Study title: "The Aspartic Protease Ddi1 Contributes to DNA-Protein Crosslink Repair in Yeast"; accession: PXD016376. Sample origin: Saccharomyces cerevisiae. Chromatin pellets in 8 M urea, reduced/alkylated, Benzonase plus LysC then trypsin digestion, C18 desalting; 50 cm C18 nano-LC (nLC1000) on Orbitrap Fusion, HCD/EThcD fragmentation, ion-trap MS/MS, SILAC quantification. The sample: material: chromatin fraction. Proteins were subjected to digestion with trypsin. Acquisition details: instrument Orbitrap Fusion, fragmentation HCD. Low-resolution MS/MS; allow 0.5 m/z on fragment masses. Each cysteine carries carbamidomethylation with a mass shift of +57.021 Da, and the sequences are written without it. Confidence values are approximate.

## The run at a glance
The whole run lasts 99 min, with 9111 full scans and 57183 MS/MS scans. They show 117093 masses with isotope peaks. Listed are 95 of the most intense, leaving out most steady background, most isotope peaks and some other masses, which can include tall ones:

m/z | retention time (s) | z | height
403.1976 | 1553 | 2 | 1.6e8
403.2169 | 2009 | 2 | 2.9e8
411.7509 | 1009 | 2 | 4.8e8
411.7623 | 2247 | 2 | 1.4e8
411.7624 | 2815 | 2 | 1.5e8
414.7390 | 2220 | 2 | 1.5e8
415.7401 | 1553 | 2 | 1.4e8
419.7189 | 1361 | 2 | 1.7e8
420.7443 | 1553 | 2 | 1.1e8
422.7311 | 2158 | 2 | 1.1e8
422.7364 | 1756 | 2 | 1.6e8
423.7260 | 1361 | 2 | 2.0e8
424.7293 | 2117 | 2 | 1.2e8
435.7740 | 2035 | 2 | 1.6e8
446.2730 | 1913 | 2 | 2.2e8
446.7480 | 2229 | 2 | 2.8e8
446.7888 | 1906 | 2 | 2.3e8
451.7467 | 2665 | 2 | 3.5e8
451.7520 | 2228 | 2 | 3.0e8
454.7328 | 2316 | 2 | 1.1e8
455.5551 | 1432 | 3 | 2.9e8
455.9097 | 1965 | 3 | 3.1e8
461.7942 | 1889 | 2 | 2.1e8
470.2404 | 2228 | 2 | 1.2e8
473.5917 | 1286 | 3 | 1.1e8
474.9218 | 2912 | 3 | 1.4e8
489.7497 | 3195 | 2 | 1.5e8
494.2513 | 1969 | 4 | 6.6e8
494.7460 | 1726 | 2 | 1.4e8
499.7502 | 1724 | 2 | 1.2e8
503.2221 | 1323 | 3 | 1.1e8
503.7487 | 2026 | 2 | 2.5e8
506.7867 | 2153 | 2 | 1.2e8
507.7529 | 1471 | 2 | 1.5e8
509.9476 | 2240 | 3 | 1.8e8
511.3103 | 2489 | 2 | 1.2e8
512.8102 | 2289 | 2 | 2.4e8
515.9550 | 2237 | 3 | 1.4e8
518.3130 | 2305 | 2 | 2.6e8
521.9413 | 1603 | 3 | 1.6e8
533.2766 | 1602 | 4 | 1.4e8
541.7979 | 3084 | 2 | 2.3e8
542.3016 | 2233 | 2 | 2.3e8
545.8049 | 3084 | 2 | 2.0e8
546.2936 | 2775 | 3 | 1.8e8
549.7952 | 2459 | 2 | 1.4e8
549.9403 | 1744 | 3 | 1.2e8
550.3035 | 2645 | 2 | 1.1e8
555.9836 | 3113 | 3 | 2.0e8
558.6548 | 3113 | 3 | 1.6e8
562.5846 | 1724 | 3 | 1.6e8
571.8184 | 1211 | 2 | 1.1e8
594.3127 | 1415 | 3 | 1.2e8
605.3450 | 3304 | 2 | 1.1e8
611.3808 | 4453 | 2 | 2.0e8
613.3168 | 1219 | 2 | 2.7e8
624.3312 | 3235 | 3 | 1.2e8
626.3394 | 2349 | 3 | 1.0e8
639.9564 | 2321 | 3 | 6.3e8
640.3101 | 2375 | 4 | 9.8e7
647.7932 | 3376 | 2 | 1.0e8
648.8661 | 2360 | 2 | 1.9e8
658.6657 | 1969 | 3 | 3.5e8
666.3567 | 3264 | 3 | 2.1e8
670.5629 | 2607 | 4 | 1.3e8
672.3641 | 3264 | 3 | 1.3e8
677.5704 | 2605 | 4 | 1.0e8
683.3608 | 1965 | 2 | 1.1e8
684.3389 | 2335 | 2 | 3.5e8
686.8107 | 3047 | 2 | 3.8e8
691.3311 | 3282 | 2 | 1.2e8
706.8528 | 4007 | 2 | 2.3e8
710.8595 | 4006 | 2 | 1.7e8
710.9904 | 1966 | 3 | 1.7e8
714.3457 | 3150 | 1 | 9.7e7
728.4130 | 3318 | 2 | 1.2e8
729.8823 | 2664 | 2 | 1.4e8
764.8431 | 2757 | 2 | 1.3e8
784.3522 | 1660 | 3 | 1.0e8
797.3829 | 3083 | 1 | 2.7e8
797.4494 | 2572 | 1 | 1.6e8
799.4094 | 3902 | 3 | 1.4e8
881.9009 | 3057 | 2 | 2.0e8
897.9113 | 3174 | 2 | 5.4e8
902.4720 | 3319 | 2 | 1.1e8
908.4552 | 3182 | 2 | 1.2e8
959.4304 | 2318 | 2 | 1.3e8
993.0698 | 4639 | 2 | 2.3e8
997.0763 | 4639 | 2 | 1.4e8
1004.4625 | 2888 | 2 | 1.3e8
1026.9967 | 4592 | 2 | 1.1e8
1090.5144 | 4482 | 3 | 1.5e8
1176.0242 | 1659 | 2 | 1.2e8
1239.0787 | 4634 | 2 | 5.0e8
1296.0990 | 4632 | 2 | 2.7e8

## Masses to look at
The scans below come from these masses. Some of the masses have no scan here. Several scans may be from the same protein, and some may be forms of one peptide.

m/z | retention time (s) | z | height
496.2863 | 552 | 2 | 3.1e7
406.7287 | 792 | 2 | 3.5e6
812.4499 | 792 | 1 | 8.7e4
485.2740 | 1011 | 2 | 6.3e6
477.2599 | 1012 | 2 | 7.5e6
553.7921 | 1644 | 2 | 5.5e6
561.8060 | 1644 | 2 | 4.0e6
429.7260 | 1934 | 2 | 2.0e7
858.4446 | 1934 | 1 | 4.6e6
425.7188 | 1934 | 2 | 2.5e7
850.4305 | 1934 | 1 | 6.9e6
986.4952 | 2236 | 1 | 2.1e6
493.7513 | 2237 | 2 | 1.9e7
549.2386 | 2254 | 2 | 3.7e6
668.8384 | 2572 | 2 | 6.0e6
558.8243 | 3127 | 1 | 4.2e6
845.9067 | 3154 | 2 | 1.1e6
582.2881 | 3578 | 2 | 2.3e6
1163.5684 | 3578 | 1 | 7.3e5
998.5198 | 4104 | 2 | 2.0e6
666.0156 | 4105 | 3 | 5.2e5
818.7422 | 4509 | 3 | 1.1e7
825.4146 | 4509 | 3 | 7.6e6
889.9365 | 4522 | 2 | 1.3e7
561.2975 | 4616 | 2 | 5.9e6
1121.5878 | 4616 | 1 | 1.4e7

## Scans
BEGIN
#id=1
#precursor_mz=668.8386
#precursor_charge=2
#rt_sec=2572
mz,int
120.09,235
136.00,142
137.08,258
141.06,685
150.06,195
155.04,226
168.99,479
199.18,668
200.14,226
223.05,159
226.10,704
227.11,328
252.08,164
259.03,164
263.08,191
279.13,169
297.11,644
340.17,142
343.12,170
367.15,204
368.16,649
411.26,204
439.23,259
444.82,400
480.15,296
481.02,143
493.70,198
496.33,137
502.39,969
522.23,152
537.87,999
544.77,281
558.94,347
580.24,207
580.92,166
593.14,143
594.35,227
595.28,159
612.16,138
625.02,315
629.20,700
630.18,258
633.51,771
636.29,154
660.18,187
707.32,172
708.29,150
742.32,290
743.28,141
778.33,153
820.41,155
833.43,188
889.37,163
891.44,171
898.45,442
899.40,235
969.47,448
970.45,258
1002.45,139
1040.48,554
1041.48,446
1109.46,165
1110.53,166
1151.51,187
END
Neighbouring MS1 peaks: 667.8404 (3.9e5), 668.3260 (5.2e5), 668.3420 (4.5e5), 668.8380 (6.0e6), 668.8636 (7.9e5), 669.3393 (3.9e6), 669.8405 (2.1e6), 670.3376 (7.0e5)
Putative peptide: APQAAGVIHNDLM (confidence 0.99)
Peak assignments: 537.87 (b11++), 633.51 (y12++), 629.20 (y5), 141.06 (a2), 368.16 (b4), 297.11 (b3), 1040.48 (y10), 168.99 (b2), 969.47 (y9), 1041.48 (y10 iso1), 898.45 (y8), 742.32 (y6), 439.23 (b5), 630.18 (y5 iso1), 970.45 (y9 iso1), 899.40 (y8 iso1), 411.26 (a5), 150.06 (y1), 263.08 (y2), 1151.51 (y11-NH3), 279.13 (b3-H2O), 340.17 (a4), 743.28 (y6 iso1), 612.16 (y5-NH3), 496.33 (b6)

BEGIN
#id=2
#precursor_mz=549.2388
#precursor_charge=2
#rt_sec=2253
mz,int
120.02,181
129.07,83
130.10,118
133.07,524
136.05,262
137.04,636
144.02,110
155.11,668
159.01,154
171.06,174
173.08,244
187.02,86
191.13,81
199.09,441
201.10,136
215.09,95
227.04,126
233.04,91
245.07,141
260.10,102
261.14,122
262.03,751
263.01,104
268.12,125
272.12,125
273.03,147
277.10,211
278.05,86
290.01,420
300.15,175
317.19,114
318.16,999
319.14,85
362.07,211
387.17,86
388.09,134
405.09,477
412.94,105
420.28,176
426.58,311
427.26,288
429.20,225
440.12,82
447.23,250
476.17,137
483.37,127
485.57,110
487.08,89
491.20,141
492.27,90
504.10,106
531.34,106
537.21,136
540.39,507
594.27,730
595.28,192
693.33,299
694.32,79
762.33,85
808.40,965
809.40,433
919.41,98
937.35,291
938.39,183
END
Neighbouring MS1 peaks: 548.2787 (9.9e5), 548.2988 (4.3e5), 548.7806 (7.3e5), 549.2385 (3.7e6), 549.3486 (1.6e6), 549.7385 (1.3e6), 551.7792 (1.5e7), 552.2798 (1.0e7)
Putative peptide: CEDVFEYK[Label:13C(6)15N(2)] (confidence 0.99)
Peak assignments: 318.16 (y2), 808.40 (y6), 262.03 (a2), 594.27 (y4), 155.11 (y1), 137.04 (y1-H2O), 133.07 (a1), 540.39 (prec-H2O++), 405.09 (b3), 809.40 (y6 iso1), 290.01 (b2), 693.33 (y5), 937.35 (y7), 136.05 (Imm-Y), 447.23 (y3), 429.20 (y3-H2O), 595.28 (y4 iso1), 938.39 (y7 iso1), 120.02 (Imm-F), 300.15 (y2-H2O), 476.17 (a4), 272.12 (b2-H2O), 504.10 (b4), 919.41 (y7-H2O), 387.17 (b3-H2O), 762.33 (b6-H2O), 694.32 (y5 iso1)

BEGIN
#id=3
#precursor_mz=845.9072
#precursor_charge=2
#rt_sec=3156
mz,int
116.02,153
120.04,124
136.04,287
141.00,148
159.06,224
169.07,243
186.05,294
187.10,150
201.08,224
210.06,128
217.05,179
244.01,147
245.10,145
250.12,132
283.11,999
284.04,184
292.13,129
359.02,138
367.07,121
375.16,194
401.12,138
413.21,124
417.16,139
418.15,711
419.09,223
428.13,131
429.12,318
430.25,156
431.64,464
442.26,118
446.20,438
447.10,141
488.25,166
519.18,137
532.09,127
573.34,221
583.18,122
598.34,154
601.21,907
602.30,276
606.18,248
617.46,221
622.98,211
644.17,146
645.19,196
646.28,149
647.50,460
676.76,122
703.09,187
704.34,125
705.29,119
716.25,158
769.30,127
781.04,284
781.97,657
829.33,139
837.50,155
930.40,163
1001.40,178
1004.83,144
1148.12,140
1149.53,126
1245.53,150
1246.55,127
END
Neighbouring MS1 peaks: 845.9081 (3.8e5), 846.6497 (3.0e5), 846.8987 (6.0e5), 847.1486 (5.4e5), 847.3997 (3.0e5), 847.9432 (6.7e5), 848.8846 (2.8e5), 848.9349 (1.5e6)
Putative peptide: PANYPFATIDPEEAR (confidence 0.99)
Peak assignments: 283.11 (b3), 601.21 (y5), 418.15 (a4), 446.20 (b4), 429.12 (b4-NH3), 136.04 (Imm-Y), 602.30 (y5 iso1), 169.07 (b2), 375.16 (y3), 1001.40 (y9), 930.40 (y8), 716.25 (y6), 1245.53 (y11), 141.00 (a2), 447.10 (b4 iso1), 829.33 (y7), 428.13 (b4-H2O), 1246.55 (y11 iso1), 120.04 (Imm-F)

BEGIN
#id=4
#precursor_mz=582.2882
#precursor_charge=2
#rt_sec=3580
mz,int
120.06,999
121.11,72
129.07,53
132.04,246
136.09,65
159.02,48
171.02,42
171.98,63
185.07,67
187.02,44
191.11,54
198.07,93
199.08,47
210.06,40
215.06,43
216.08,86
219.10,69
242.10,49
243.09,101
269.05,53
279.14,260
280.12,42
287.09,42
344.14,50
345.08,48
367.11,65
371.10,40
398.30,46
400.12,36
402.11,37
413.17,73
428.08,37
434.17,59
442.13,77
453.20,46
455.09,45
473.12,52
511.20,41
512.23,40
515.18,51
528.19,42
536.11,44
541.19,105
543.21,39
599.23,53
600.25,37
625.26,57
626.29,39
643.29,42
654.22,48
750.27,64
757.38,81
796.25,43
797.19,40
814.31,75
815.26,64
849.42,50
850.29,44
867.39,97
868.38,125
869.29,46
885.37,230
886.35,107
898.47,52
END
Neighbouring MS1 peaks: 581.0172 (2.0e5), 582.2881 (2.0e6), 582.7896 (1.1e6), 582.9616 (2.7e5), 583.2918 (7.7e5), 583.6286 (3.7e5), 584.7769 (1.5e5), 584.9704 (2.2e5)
Putative peptide: GASAGEGLGNAFL (confidence 0.99)
Peak assignments: 120.06 (Imm-F), 279.14 (y2), 132.04 (y1), 885.37 (b11), 868.38 (b11-NH3), 886.35 (b11 iso1), 867.39 (b11-H2O), 198.07 (b3-H2O), 216.08 (b3), 814.31 (b10), 625.26 (b8-H2O), 269.05 (b4-H2O), 129.07 (b2), 473.12 (b6), 344.14 (b5), 869.29 (b11-NH3 iso1), 455.09 (b6-H2O), 796.25 (b10-H2O), 287.09 (b4), 643.29 (b8)

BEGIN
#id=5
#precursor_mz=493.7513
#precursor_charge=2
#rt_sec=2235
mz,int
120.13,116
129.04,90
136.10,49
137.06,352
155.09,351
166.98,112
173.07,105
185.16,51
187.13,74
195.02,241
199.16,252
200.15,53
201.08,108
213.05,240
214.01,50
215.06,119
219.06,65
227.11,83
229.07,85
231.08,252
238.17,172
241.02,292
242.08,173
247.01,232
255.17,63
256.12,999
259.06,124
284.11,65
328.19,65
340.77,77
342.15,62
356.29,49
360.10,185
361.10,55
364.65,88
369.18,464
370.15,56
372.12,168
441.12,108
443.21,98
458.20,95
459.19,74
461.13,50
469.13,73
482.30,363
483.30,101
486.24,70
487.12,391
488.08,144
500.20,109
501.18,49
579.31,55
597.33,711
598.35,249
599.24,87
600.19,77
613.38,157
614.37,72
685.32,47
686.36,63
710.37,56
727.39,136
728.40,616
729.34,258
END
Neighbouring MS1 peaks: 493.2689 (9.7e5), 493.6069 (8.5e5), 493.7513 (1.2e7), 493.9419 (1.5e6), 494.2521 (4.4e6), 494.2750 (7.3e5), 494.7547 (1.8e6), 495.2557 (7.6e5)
Putative peptide: EEMDLITK[Label:13C(6)15N(2)] (confidence 0.99)
Peak assignments: 256.12 (y2), 597.33 (y5), 728.40 (y6), 369.18 (y3), 487.12 (b4-H2O), 482.30 (y4), 137.06 (y1-H2O), 155.09 (y1), 241.02 (b2-H2O), 729.34 (y6 iso1), 231.08 (a2), 598.35 (y5 iso1), 238.17 (y2-H2O), 372.12 (b3-H2O), 488.08 (b4-H2O iso1), 259.06 (b2), 483.30 (y4 iso1), 364.65 (y6++), 370.15 (y3 iso1), 710.37 (y6-H2O), 579.31 (y5-H2O)

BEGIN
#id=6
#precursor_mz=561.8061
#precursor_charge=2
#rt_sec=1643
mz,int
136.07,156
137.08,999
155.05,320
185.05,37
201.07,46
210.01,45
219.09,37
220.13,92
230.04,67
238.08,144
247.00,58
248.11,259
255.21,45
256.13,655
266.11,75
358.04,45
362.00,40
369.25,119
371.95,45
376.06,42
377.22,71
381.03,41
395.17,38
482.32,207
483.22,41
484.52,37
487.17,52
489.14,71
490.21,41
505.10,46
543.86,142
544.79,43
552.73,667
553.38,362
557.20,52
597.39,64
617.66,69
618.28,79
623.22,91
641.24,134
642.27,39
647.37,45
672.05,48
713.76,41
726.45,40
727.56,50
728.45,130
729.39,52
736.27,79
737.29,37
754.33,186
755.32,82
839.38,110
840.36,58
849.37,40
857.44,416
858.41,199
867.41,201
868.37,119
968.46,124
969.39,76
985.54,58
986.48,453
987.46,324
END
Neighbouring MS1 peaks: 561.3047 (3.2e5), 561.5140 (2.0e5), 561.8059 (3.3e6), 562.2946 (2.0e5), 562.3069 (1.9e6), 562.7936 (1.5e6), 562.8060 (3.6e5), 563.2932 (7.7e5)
Compared with scan 5, this peptide measures about 136.11 Da heavier. The peaks in common include scan 5's y1, y2, y3, y4, y5 and y6. Moved by the same mass: scan 5's b2 to 395.17 (b3 here).
Putative peptide: K[Label:13C(6)15N(2)]EEMDLITK[Label:13C(6)15N(2)] (confidence 0.99)
Peak assignments: 137.08 (y1-H2O), 552.73 (prec-H2O++), 256.13 (y2), 986.48 (y8), 857.44 (y7), 987.46 (y8 iso1), 155.05 (y1), 248.11 (b2-H2O), 482.32 (y4), 867.41 (b7), 858.41 (y7 iso1), 754.33 (b6), 238.08 (a2 or y2-H2O), 641.24 (b5), 728.45 (y6), 968.46 (b8), 369.25 (y3), 868.37 (b7 iso1), 839.38 (y7-H2O or a7), 623.22 (b5-H2O), 755.32 (b6 iso1), 736.27 (b6-H2O), 266.11 (b2), 377.22 (b3-H2O), 597.39 (y5), 729.39 (y6 iso1), 483.22 (y4 iso1), 849.37 (b7-H2O), 642.27 (b5 iso1), 395.17 (b3)

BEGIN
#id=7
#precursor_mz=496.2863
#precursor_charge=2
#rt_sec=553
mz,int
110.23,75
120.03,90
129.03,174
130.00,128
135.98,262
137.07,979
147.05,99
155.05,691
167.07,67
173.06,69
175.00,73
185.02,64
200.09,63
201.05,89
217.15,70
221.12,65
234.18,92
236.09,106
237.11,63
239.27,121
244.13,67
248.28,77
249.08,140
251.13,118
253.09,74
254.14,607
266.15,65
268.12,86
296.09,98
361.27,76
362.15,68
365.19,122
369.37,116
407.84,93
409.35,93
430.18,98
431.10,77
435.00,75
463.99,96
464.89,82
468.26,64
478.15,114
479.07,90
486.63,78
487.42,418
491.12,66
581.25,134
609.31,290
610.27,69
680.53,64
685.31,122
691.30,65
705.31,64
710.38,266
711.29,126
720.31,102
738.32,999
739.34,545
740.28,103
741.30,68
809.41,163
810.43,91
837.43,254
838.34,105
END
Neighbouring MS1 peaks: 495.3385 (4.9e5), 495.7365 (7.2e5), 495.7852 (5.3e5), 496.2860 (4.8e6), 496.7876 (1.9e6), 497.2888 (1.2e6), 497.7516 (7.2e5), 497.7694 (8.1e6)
Putative peptide: R[Label:13C(6)15N(4)]GGQSLEVK[Label:13C(6)15N(2)] (confidence 0.99)
Peak assignments: 738.32 (b7), 137.07 (y1-H2O), 155.05 (y1), 254.14 (y2), 739.34 (b7 iso1), 487.42 (prec-H2O++), 609.31 (b6), 710.38 (a7), 837.43 (b8), 809.41 (a8), 581.25 (a6), 365.19 (y3-H2O), 478.15 (b5-H2O), 236.09 (y2-H2O), 838.34 (b8 iso1), 720.31 (b7-H2O), 253.09 (a3), 610.27 (b6 iso1), 468.26 (a5)

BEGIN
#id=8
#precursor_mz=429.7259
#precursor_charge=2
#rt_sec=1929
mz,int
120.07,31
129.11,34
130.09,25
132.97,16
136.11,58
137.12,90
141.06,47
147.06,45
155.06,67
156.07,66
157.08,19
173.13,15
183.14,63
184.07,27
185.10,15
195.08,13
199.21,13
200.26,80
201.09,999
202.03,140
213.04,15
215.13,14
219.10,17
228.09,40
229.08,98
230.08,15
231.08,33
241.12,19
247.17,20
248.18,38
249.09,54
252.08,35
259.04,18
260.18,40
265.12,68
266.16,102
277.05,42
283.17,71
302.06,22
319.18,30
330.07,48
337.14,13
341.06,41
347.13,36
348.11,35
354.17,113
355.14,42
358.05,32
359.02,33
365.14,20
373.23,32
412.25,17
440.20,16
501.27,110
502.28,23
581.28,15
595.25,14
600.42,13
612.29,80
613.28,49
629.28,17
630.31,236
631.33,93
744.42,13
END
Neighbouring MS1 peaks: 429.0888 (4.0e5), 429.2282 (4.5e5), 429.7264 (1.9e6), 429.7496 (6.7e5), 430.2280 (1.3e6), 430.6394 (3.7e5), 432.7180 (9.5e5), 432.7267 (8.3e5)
Putative peptide: DIEFAQK[Label:13C(6)15N(2)] (confidence 0.99)
Peak assignments: 201.09 (a2), 630.31 (y5), 354.17 (y3), 501.27 (y4), 266.16 (y2-NH3), 229.08 (b2), 631.33 (y5 iso1), 137.12 (y1-H2O), 612.29 (y5-H2O), 283.17 (y2), 265.12 (y2-H2O), 155.06 (y1), 330.07 (a3), 358.05 (b3), 120.07 (Imm-F), 502.28 (y4 iso1)

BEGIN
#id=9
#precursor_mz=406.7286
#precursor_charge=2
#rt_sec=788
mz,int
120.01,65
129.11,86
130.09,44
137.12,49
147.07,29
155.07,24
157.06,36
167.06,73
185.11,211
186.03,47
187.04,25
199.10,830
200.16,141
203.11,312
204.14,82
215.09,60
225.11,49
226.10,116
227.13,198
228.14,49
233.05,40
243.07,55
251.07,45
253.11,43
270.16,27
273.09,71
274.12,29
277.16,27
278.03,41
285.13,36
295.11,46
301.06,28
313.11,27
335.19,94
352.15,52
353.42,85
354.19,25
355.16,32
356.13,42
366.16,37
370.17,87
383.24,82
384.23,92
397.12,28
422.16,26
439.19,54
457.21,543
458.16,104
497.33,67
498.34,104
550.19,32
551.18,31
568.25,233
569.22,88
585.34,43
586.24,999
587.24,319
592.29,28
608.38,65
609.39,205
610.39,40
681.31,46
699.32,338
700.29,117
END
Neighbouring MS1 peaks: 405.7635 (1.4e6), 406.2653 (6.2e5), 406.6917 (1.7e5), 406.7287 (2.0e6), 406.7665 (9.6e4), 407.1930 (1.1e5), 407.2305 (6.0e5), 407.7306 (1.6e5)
Putative peptide: LLESGQR[Label:13C(6)15N(4)] (confidence 0.99)
Peak assignments: 586.24 (y5), 199.10 (a2), 457.21 (y4), 699.32 (y6), 587.24 (y5 iso1), 568.25 (y5-H2O), 185.11 (y1), 227.13 (b2), 700.29 (y6 iso1), 458.16 (y4 iso1), 370.17 (y3), 167.06 (y1-H2O), 439.19 (y4-H2O), 352.15 (y3-H2O), 295.11 (y2-H2O), 681.31 (y6-H2O), 356.13 (b3), 313.11 (y2)

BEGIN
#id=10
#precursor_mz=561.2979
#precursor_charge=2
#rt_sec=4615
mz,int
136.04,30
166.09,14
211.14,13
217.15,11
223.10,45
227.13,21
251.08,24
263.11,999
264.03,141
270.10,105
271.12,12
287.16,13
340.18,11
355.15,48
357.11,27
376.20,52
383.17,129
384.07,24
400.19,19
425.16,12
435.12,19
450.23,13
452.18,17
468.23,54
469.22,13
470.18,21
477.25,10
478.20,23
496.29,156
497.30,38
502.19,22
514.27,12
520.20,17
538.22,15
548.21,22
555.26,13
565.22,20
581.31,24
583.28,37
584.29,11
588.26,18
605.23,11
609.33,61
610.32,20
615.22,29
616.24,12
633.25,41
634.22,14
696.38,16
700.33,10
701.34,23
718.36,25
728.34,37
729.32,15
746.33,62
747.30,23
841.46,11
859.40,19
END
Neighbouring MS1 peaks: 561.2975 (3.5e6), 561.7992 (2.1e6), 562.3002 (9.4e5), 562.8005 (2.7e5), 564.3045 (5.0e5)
Putative peptide: YSPGDLIIPF (confidence 0.99)
Peak assignments: 263.11 (y2), 746.33 (b7), 376.20 (y3), 223.10 (a2), 633.25 (b6), 728.34 (b7-H2O), 615.22 (b6-H2O), 718.36 (a7), 251.08 (b2), 747.30 (b7 iso1), 502.19 (b5-H2O), 729.32 (b7-H2O iso1), 634.22 (b6 iso1), 616.24 (b6-H2O iso1)

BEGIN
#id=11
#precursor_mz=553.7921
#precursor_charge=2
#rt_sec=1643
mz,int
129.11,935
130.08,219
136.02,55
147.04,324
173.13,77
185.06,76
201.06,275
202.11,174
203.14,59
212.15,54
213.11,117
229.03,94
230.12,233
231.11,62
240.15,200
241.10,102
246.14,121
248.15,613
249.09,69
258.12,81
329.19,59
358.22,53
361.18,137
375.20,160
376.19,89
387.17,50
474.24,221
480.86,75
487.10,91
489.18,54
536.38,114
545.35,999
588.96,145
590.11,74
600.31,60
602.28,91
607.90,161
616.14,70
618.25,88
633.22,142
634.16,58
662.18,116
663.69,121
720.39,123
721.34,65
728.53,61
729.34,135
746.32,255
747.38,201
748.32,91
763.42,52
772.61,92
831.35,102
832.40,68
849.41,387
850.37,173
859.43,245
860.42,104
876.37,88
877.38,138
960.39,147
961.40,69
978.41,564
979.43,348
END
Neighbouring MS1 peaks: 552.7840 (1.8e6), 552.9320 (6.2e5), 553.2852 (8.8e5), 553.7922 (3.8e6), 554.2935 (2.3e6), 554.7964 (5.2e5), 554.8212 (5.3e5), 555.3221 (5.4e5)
Putative peptide: KEEMDLITK (confidence 0.99)
Peak assignments: 129.11 (y1-H2O), 248.15 (y2), 978.41 (y8), 849.41 (y7), 979.43 (y8 iso1), 147.04 (y1), 746.32 (b6), 859.43 (b7), 230.12 (a2 or y2-H2O), 474.24 (y4), 240.15 (b2-H2O), 850.37 (y7 iso1), 960.39 (b8), 633.22 (b5), 361.18 (y3), 729.34 (b6-NH3), 720.39 (y6), 860.42 (b7 iso1), 831.35 (y7-H2O or a7), 258.12 (b2), 616.14 (b5-NH3), 721.34 (y6 iso1), 634.16 (b5 iso1), 387.17 (b3)

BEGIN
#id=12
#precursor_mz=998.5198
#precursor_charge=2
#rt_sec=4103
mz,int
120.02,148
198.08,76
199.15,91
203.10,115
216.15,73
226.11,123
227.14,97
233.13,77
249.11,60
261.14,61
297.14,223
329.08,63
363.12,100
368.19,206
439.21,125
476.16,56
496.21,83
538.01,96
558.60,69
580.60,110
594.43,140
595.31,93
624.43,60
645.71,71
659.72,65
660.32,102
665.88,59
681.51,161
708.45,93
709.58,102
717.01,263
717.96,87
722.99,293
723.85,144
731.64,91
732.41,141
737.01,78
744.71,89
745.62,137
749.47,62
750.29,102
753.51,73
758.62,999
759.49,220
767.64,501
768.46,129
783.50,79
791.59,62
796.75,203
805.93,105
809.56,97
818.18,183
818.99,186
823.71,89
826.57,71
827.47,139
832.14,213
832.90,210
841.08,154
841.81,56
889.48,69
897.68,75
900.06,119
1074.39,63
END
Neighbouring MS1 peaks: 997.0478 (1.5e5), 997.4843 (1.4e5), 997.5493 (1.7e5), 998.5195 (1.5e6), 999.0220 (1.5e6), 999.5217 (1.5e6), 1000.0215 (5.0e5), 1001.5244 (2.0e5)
Relative to scan 1, this peptide measures about 659.36 Da heavier. The peaks in common include that scan's b3, b4, b5 and b6. Shifted by that mass: that scan's y1 to 809.56 (y7 here).
Putative peptide: APQAAGVIHNDLMNTFILA (confidence 0.99)
Peak assignments: 758.62 (b15-H2O++), 767.64 (b15++), 717.01 (b14++), 297.14 (b3), 368.19 (b4), 841.08 (b16++), 120.02 (Imm-F), 594.43 (b12++), 827.47 (b9-H2O), 439.21 (b5), 203.10 (y2), 809.56 (y7), 708.45 (b8), 496.21 (b6), 1074.39 (b11), 791.59 (y7-H2O)

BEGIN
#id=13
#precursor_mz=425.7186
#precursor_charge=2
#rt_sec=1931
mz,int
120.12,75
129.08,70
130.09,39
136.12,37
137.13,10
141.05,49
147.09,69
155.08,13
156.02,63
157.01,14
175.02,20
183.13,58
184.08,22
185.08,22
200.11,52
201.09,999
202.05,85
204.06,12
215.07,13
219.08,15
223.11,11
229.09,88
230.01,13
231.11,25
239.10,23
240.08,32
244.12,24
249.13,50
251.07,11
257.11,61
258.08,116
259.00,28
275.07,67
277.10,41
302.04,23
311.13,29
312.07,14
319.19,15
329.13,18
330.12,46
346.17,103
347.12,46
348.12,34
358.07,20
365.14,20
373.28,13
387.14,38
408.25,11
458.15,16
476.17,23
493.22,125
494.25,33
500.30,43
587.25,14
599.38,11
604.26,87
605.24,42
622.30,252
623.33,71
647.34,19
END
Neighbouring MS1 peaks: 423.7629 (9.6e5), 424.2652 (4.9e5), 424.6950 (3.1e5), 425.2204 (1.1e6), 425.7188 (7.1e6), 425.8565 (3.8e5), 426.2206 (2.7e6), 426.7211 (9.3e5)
Compared with scan 8, this peptide measures about 8.01 Da lighter. The peaks in common include scan 8's b2 and b3. Moved by the same mass: scan 8's y1 to 147.09, y2 to 275.07, y3 to 346.17, y4 to 493.22, y5 to 622.30.
Putative peptide: DIEFAQK (confidence 0.98)
Peak assignments: 201.09 (a2), 622.30 (y5), 493.22 (y4), 258.08 (y2-NH3), 346.17 (y3), 229.09 (b2), 604.26 (y5-H2O), 120.12 (Imm-F), 623.33 (y5 iso1), 129.08 (y1-H2O), 147.09 (y1), 275.07 (y2), 257.11 (y2-H2O), 330.12 (a3), 494.25 (y4 iso1), 476.17 (y4-NH3), 358.07 (b3)

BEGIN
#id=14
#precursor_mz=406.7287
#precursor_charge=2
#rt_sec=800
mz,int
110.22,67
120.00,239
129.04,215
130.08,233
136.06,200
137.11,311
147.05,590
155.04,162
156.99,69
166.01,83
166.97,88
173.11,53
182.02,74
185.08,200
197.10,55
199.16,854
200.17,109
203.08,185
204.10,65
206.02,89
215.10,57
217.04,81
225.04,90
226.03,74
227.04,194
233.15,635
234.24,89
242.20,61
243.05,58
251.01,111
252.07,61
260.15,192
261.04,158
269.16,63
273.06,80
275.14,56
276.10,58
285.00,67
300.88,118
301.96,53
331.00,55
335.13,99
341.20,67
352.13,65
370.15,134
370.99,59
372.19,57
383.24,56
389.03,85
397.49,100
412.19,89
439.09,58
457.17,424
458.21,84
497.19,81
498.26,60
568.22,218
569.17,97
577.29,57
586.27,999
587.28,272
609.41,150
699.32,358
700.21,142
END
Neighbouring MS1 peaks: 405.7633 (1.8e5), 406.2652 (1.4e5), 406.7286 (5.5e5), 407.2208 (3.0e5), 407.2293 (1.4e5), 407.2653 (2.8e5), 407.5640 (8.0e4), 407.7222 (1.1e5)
The same precursor as scan 9 and at about the same time. The peaks in common include that scan's b2, y1, y3, y4, y5 and y6.
Putative peptide: LLESGQR[Label:13C(6)15N(4)] (confidence 0.99)
Peak assignments: 586.27 (y5), 199.16 (a2), 457.17 (y4), 699.32 (y6), 587.28 (y5 iso1), 568.22 (y5-H2O), 185.08 (y1), 227.04 (b2), 700.21 (y6 iso1), 370.15 (y3), 458.21 (y4 iso1), 352.13 (y3-H2O), 439.09 (y4-H2O)

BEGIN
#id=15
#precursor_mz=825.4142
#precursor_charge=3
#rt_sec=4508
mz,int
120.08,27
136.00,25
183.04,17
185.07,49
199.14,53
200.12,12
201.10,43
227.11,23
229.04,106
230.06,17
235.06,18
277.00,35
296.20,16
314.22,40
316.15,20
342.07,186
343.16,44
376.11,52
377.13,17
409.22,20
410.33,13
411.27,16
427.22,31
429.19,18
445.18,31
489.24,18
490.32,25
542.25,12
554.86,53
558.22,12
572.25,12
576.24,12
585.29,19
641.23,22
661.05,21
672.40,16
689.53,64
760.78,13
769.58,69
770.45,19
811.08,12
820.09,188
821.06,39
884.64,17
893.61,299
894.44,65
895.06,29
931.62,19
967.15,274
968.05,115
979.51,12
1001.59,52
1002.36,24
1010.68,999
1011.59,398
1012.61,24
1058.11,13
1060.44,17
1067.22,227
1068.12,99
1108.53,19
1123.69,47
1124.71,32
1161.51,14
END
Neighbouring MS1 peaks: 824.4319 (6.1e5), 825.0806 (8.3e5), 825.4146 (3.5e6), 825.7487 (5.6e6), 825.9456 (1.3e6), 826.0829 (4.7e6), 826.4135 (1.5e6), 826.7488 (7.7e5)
Putative peptide: LDLISFFTCGPDEVR[Label:13C(6)15N(4)]EWTIR[Label:13C(6)15N(4)] (confidence 0.99)
Peak assignments: 1010.68 (y16++), 893.61 (y14++), 967.15 (y15++), 1067.22 (y17++), 820.09 (y13++), 342.07 (b3), 229.04 (b2), 769.58 (y12++), 554.86 (y8++), 1001.59 (y16-H2O++), 185.07 (y1), 1123.69 (y18++), 201.10 (a2), 314.22 (a3), 427.22 (a4), 120.08 (Imm-F), 490.32 (y7++), 661.05 (y10++)

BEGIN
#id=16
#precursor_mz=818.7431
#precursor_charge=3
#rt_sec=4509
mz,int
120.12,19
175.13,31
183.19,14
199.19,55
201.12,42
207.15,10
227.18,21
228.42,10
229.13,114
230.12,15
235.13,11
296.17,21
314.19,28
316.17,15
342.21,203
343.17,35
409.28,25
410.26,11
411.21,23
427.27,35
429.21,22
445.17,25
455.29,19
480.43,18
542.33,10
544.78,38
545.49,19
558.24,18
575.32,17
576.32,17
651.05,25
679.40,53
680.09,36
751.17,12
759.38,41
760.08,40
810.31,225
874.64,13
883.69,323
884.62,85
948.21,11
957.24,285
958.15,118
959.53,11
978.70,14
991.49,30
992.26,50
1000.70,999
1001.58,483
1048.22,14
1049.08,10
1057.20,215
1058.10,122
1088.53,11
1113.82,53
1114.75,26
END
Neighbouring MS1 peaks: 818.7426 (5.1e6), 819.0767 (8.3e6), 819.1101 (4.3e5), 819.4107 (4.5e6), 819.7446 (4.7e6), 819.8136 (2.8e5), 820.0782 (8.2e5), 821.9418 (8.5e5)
Relative to scan 15, this peptide measures about 20.01 Da lighter. Recurring here: scan 15's b2 and b3. Moved by the same mass, divided by the ion's charge: that scan's y8++ to 544.78, y10++ to 651.05, y12++ to 759.38, y13++ to 810.31, y14++ to 883.69.
Putative peptide: LDLISFFTCGPDEVREWTIR (confidence 0.99)
Peak assignments: 1000.70 (y16++), 883.69 (y14++), 957.24 (y15++), 810.31 (y13++), 1057.20 (y17++), 342.21 (b3), 229.13 (b2), 679.40 (y11++), 1113.82 (y18++), 201.12 (a2), 759.38 (y12++), 544.78 (y8++), 427.27 (a4), 175.13 (y1), 991.49 (y16-H2O++), 314.19 (a3), 651.05 (y10++)

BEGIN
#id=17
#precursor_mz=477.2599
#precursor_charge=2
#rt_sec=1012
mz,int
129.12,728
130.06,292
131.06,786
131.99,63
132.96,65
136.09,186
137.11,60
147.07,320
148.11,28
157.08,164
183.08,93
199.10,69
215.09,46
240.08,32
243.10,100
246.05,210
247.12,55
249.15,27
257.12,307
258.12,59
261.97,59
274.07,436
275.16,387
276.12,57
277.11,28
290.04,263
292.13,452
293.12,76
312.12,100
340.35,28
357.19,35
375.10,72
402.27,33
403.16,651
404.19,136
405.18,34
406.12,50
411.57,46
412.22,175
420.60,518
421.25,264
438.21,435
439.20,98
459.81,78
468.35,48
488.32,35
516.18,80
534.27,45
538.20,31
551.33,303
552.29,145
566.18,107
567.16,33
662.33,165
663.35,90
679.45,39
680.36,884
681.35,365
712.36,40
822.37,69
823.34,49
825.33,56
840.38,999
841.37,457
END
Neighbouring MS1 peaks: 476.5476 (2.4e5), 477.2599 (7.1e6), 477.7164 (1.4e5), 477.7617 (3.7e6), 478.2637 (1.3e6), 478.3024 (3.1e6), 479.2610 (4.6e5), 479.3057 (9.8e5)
Putative peptide: LCEIYKK (confidence 0.99)
Peak assignments: 840.38 (y6), 680.36 (y5), 129.12 (y1-H2O), 403.16 (b3), 420.60 (y6++), 841.37 (y6 iso1), 274.07 (b2), 438.21 (y3), 681.35 (y5 iso1), 147.07 (y1), 257.12 (y2-H2O), 551.33 (y4), 421.25 (y3-NH3), 246.05 (a2), 136.09 (Imm-Y), 662.33 (y5-H2O), 552.29 (y4 iso1), 404.19 (b3 iso1), 439.20 (y3 iso1), 516.18 (b4), 375.10 (a3), 822.37 (y6-H2O), 468.35 (prec-H2O++), 534.27 (y4-NH3)

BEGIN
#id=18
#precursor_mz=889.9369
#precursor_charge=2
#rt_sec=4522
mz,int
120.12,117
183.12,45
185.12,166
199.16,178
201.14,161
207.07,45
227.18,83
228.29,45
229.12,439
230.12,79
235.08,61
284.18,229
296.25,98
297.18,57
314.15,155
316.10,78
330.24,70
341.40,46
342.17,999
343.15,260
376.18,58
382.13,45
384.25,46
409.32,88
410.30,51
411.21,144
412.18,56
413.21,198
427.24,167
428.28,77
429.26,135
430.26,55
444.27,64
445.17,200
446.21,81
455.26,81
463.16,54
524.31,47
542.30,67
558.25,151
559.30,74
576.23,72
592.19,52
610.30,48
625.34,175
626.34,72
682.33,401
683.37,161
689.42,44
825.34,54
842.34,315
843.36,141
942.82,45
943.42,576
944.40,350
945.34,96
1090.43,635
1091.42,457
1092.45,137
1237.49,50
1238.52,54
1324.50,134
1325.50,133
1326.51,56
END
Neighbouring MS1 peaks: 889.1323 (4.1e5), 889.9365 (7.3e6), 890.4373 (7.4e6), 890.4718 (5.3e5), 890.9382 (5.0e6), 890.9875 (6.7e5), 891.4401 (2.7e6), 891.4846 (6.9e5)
Compared with scan 15, this peptide measures about 695.36 Da lighter. The peaks in common include scan 15's b2, b3 and y1.
Putative peptide: LDLISFFTCGPDEVR[Label:13C(6)15N(4)] (confidence 0.99)
Peak assignments: 342.17 (b3), 1090.43 (y9), 943.42 (y8), 1091.42 (y9 iso1), 229.12 (b2), 682.33 (y6), 944.40 (y8 iso1), 842.34 (y7), 284.18 (y2), 413.21 (y3), 625.34 (y5), 427.24 (a4), 185.12 (y1), 201.14 (a2), 683.37 (y6 iso1), 314.15 (a3), 843.36 (y7 iso1), 1324.50 (y11), 1325.50 (y11 iso1), 120.12 (Imm-F), 455.26 (b4), 626.34 (y5 iso1), 542.30 (b5), 463.16 (y8-H2O++), 825.34 (y7-NH3), 1237.49 (y10), 610.30 (y10-H2O++), 524.31 (b5-H2O), 689.42 (b6)

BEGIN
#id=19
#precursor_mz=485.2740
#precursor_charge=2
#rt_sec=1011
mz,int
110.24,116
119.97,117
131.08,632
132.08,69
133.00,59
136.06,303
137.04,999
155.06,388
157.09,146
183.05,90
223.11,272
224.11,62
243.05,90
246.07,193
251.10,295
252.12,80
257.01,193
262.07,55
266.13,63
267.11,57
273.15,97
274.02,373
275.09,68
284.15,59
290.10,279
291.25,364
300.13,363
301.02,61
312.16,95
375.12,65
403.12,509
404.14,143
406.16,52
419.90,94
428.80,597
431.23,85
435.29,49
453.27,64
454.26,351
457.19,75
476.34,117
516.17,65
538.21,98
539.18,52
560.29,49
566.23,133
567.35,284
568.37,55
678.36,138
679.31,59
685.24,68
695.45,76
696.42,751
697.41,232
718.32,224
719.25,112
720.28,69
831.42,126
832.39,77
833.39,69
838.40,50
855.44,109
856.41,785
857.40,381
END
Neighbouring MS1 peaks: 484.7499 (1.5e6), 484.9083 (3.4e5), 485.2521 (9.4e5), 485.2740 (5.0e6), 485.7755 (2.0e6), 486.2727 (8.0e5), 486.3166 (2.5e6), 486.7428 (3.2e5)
Against scan 17, this peptide measures about 16.03 Da heavier. Recurring here: scan 17's b2, b3 and b4. Shifted by that mass, divided by the ion's charge: scan 17's y3 to 454.26, y4 to 567.35, y5 to 696.42, y6 to 856.41, y6++ to 428.80.
Putative peptide: LCEIYK[Label:13C(6)15N(2)]K[Label:13C(6)15N(2)] (confidence 0.99)
Peak assignments: 137.04 (y1-H2O), 856.41 (y6), 696.42 (y5), 428.80 (y6++), 403.12 (b3), 155.06 (y1), 857.40 (y6 iso1), 274.02 (b2), 291.25 (y2), 454.26 (y3), 136.06 (Imm-Y), 567.35 (y4), 697.41 (y5 iso1), 246.07 (a2), 404.14 (b3 iso1), 678.36 (y5-H2O), 476.34 (prec-H2O++), 273.15 (y2-H2O), 375.12 (a3), 516.17 (b4), 284.15 (y4++), 568.37 (y4 iso1), 838.40 (y6-H2O)

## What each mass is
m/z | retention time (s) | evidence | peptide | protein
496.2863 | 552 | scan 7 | R[Label:13C(6)15N(4)]GGQSLEVK[Label:13C(6)15N(2)] | OLA1
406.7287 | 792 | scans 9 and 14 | LLESGQR[Label:13C(6)15N(4)] | OLA1
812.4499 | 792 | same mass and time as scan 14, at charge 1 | LLESGQR[Label:13C(6)15N(4)] | OLA1
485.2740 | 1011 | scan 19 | LCEIYK[Label:13C(6)15N(2)]K[Label:13C(6)15N(2)] | OLA1
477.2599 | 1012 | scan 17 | LCEIYKK | OLA1
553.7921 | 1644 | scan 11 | KEEMDLITK | OLA1
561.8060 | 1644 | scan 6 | K[Label:13C(6)15N(2)]EEMDLITK[Label:13C(6)15N(2)] | OLA1
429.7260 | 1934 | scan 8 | DIEFAQK[Label:13C(6)15N(2)] | OLA1
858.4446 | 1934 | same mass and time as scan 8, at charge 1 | DIEFAQK[Label:13C(6)15N(2)] | OLA1
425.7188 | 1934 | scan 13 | DIEFAQK | OLA1
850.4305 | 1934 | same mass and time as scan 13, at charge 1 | DIEFAQK | OLA1
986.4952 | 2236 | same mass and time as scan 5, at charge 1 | EEMDLITK[Label:13C(6)15N(2)] | OLA1
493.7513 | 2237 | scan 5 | EEMDLITK[Label:13C(6)15N(2)] | OLA1
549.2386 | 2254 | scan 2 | CEDVFEYK[Label:13C(6)15N(2)] | OLA1
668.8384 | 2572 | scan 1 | APQAAGVIHNDLM | OLA1
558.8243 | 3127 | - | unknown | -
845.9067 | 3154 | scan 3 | PANYPFATIDPEEAR | OLA1
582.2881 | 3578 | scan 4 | GASAGEGLGNAFL | OLA1
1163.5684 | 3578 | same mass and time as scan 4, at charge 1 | GASAGEGLGNAFL | OLA1
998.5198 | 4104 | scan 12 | APQAAGVIHNDLMNTFILA | OLA1
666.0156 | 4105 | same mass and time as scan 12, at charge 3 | APQAAGVIHNDLMNTFILA | OLA1
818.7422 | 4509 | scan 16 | LDLISFFTCGPDEVREWTIR | OLA1
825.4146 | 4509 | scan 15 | LDLISFFTCGPDEVR[Label:13C(6)15N(4)]EWTIR[Label:13C(6)15N(4)] | OLA1
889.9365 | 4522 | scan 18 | LDLISFFTCGPDEVR[Label:13C(6)15N(4)] | OLA1
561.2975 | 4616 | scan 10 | YSPGDLIIPF | OLA1
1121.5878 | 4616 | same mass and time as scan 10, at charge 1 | YSPGDLIIPF | OLA1

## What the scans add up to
- Scans 1, 2, 3, 4, 5, 6, 7, 8, 9, 10, 11, 12, 13, 14, 15, 16, 17, 18 and 19: 14 peptides of Obg-like ATPase 1 (OLA1, P38219). These scans cover residues 48-62, 73-79, 99-111, 156-162, 173-181, 184-192, 196-202, 256-265, 305-324, 329-347 and 352-359 of its 394 residues.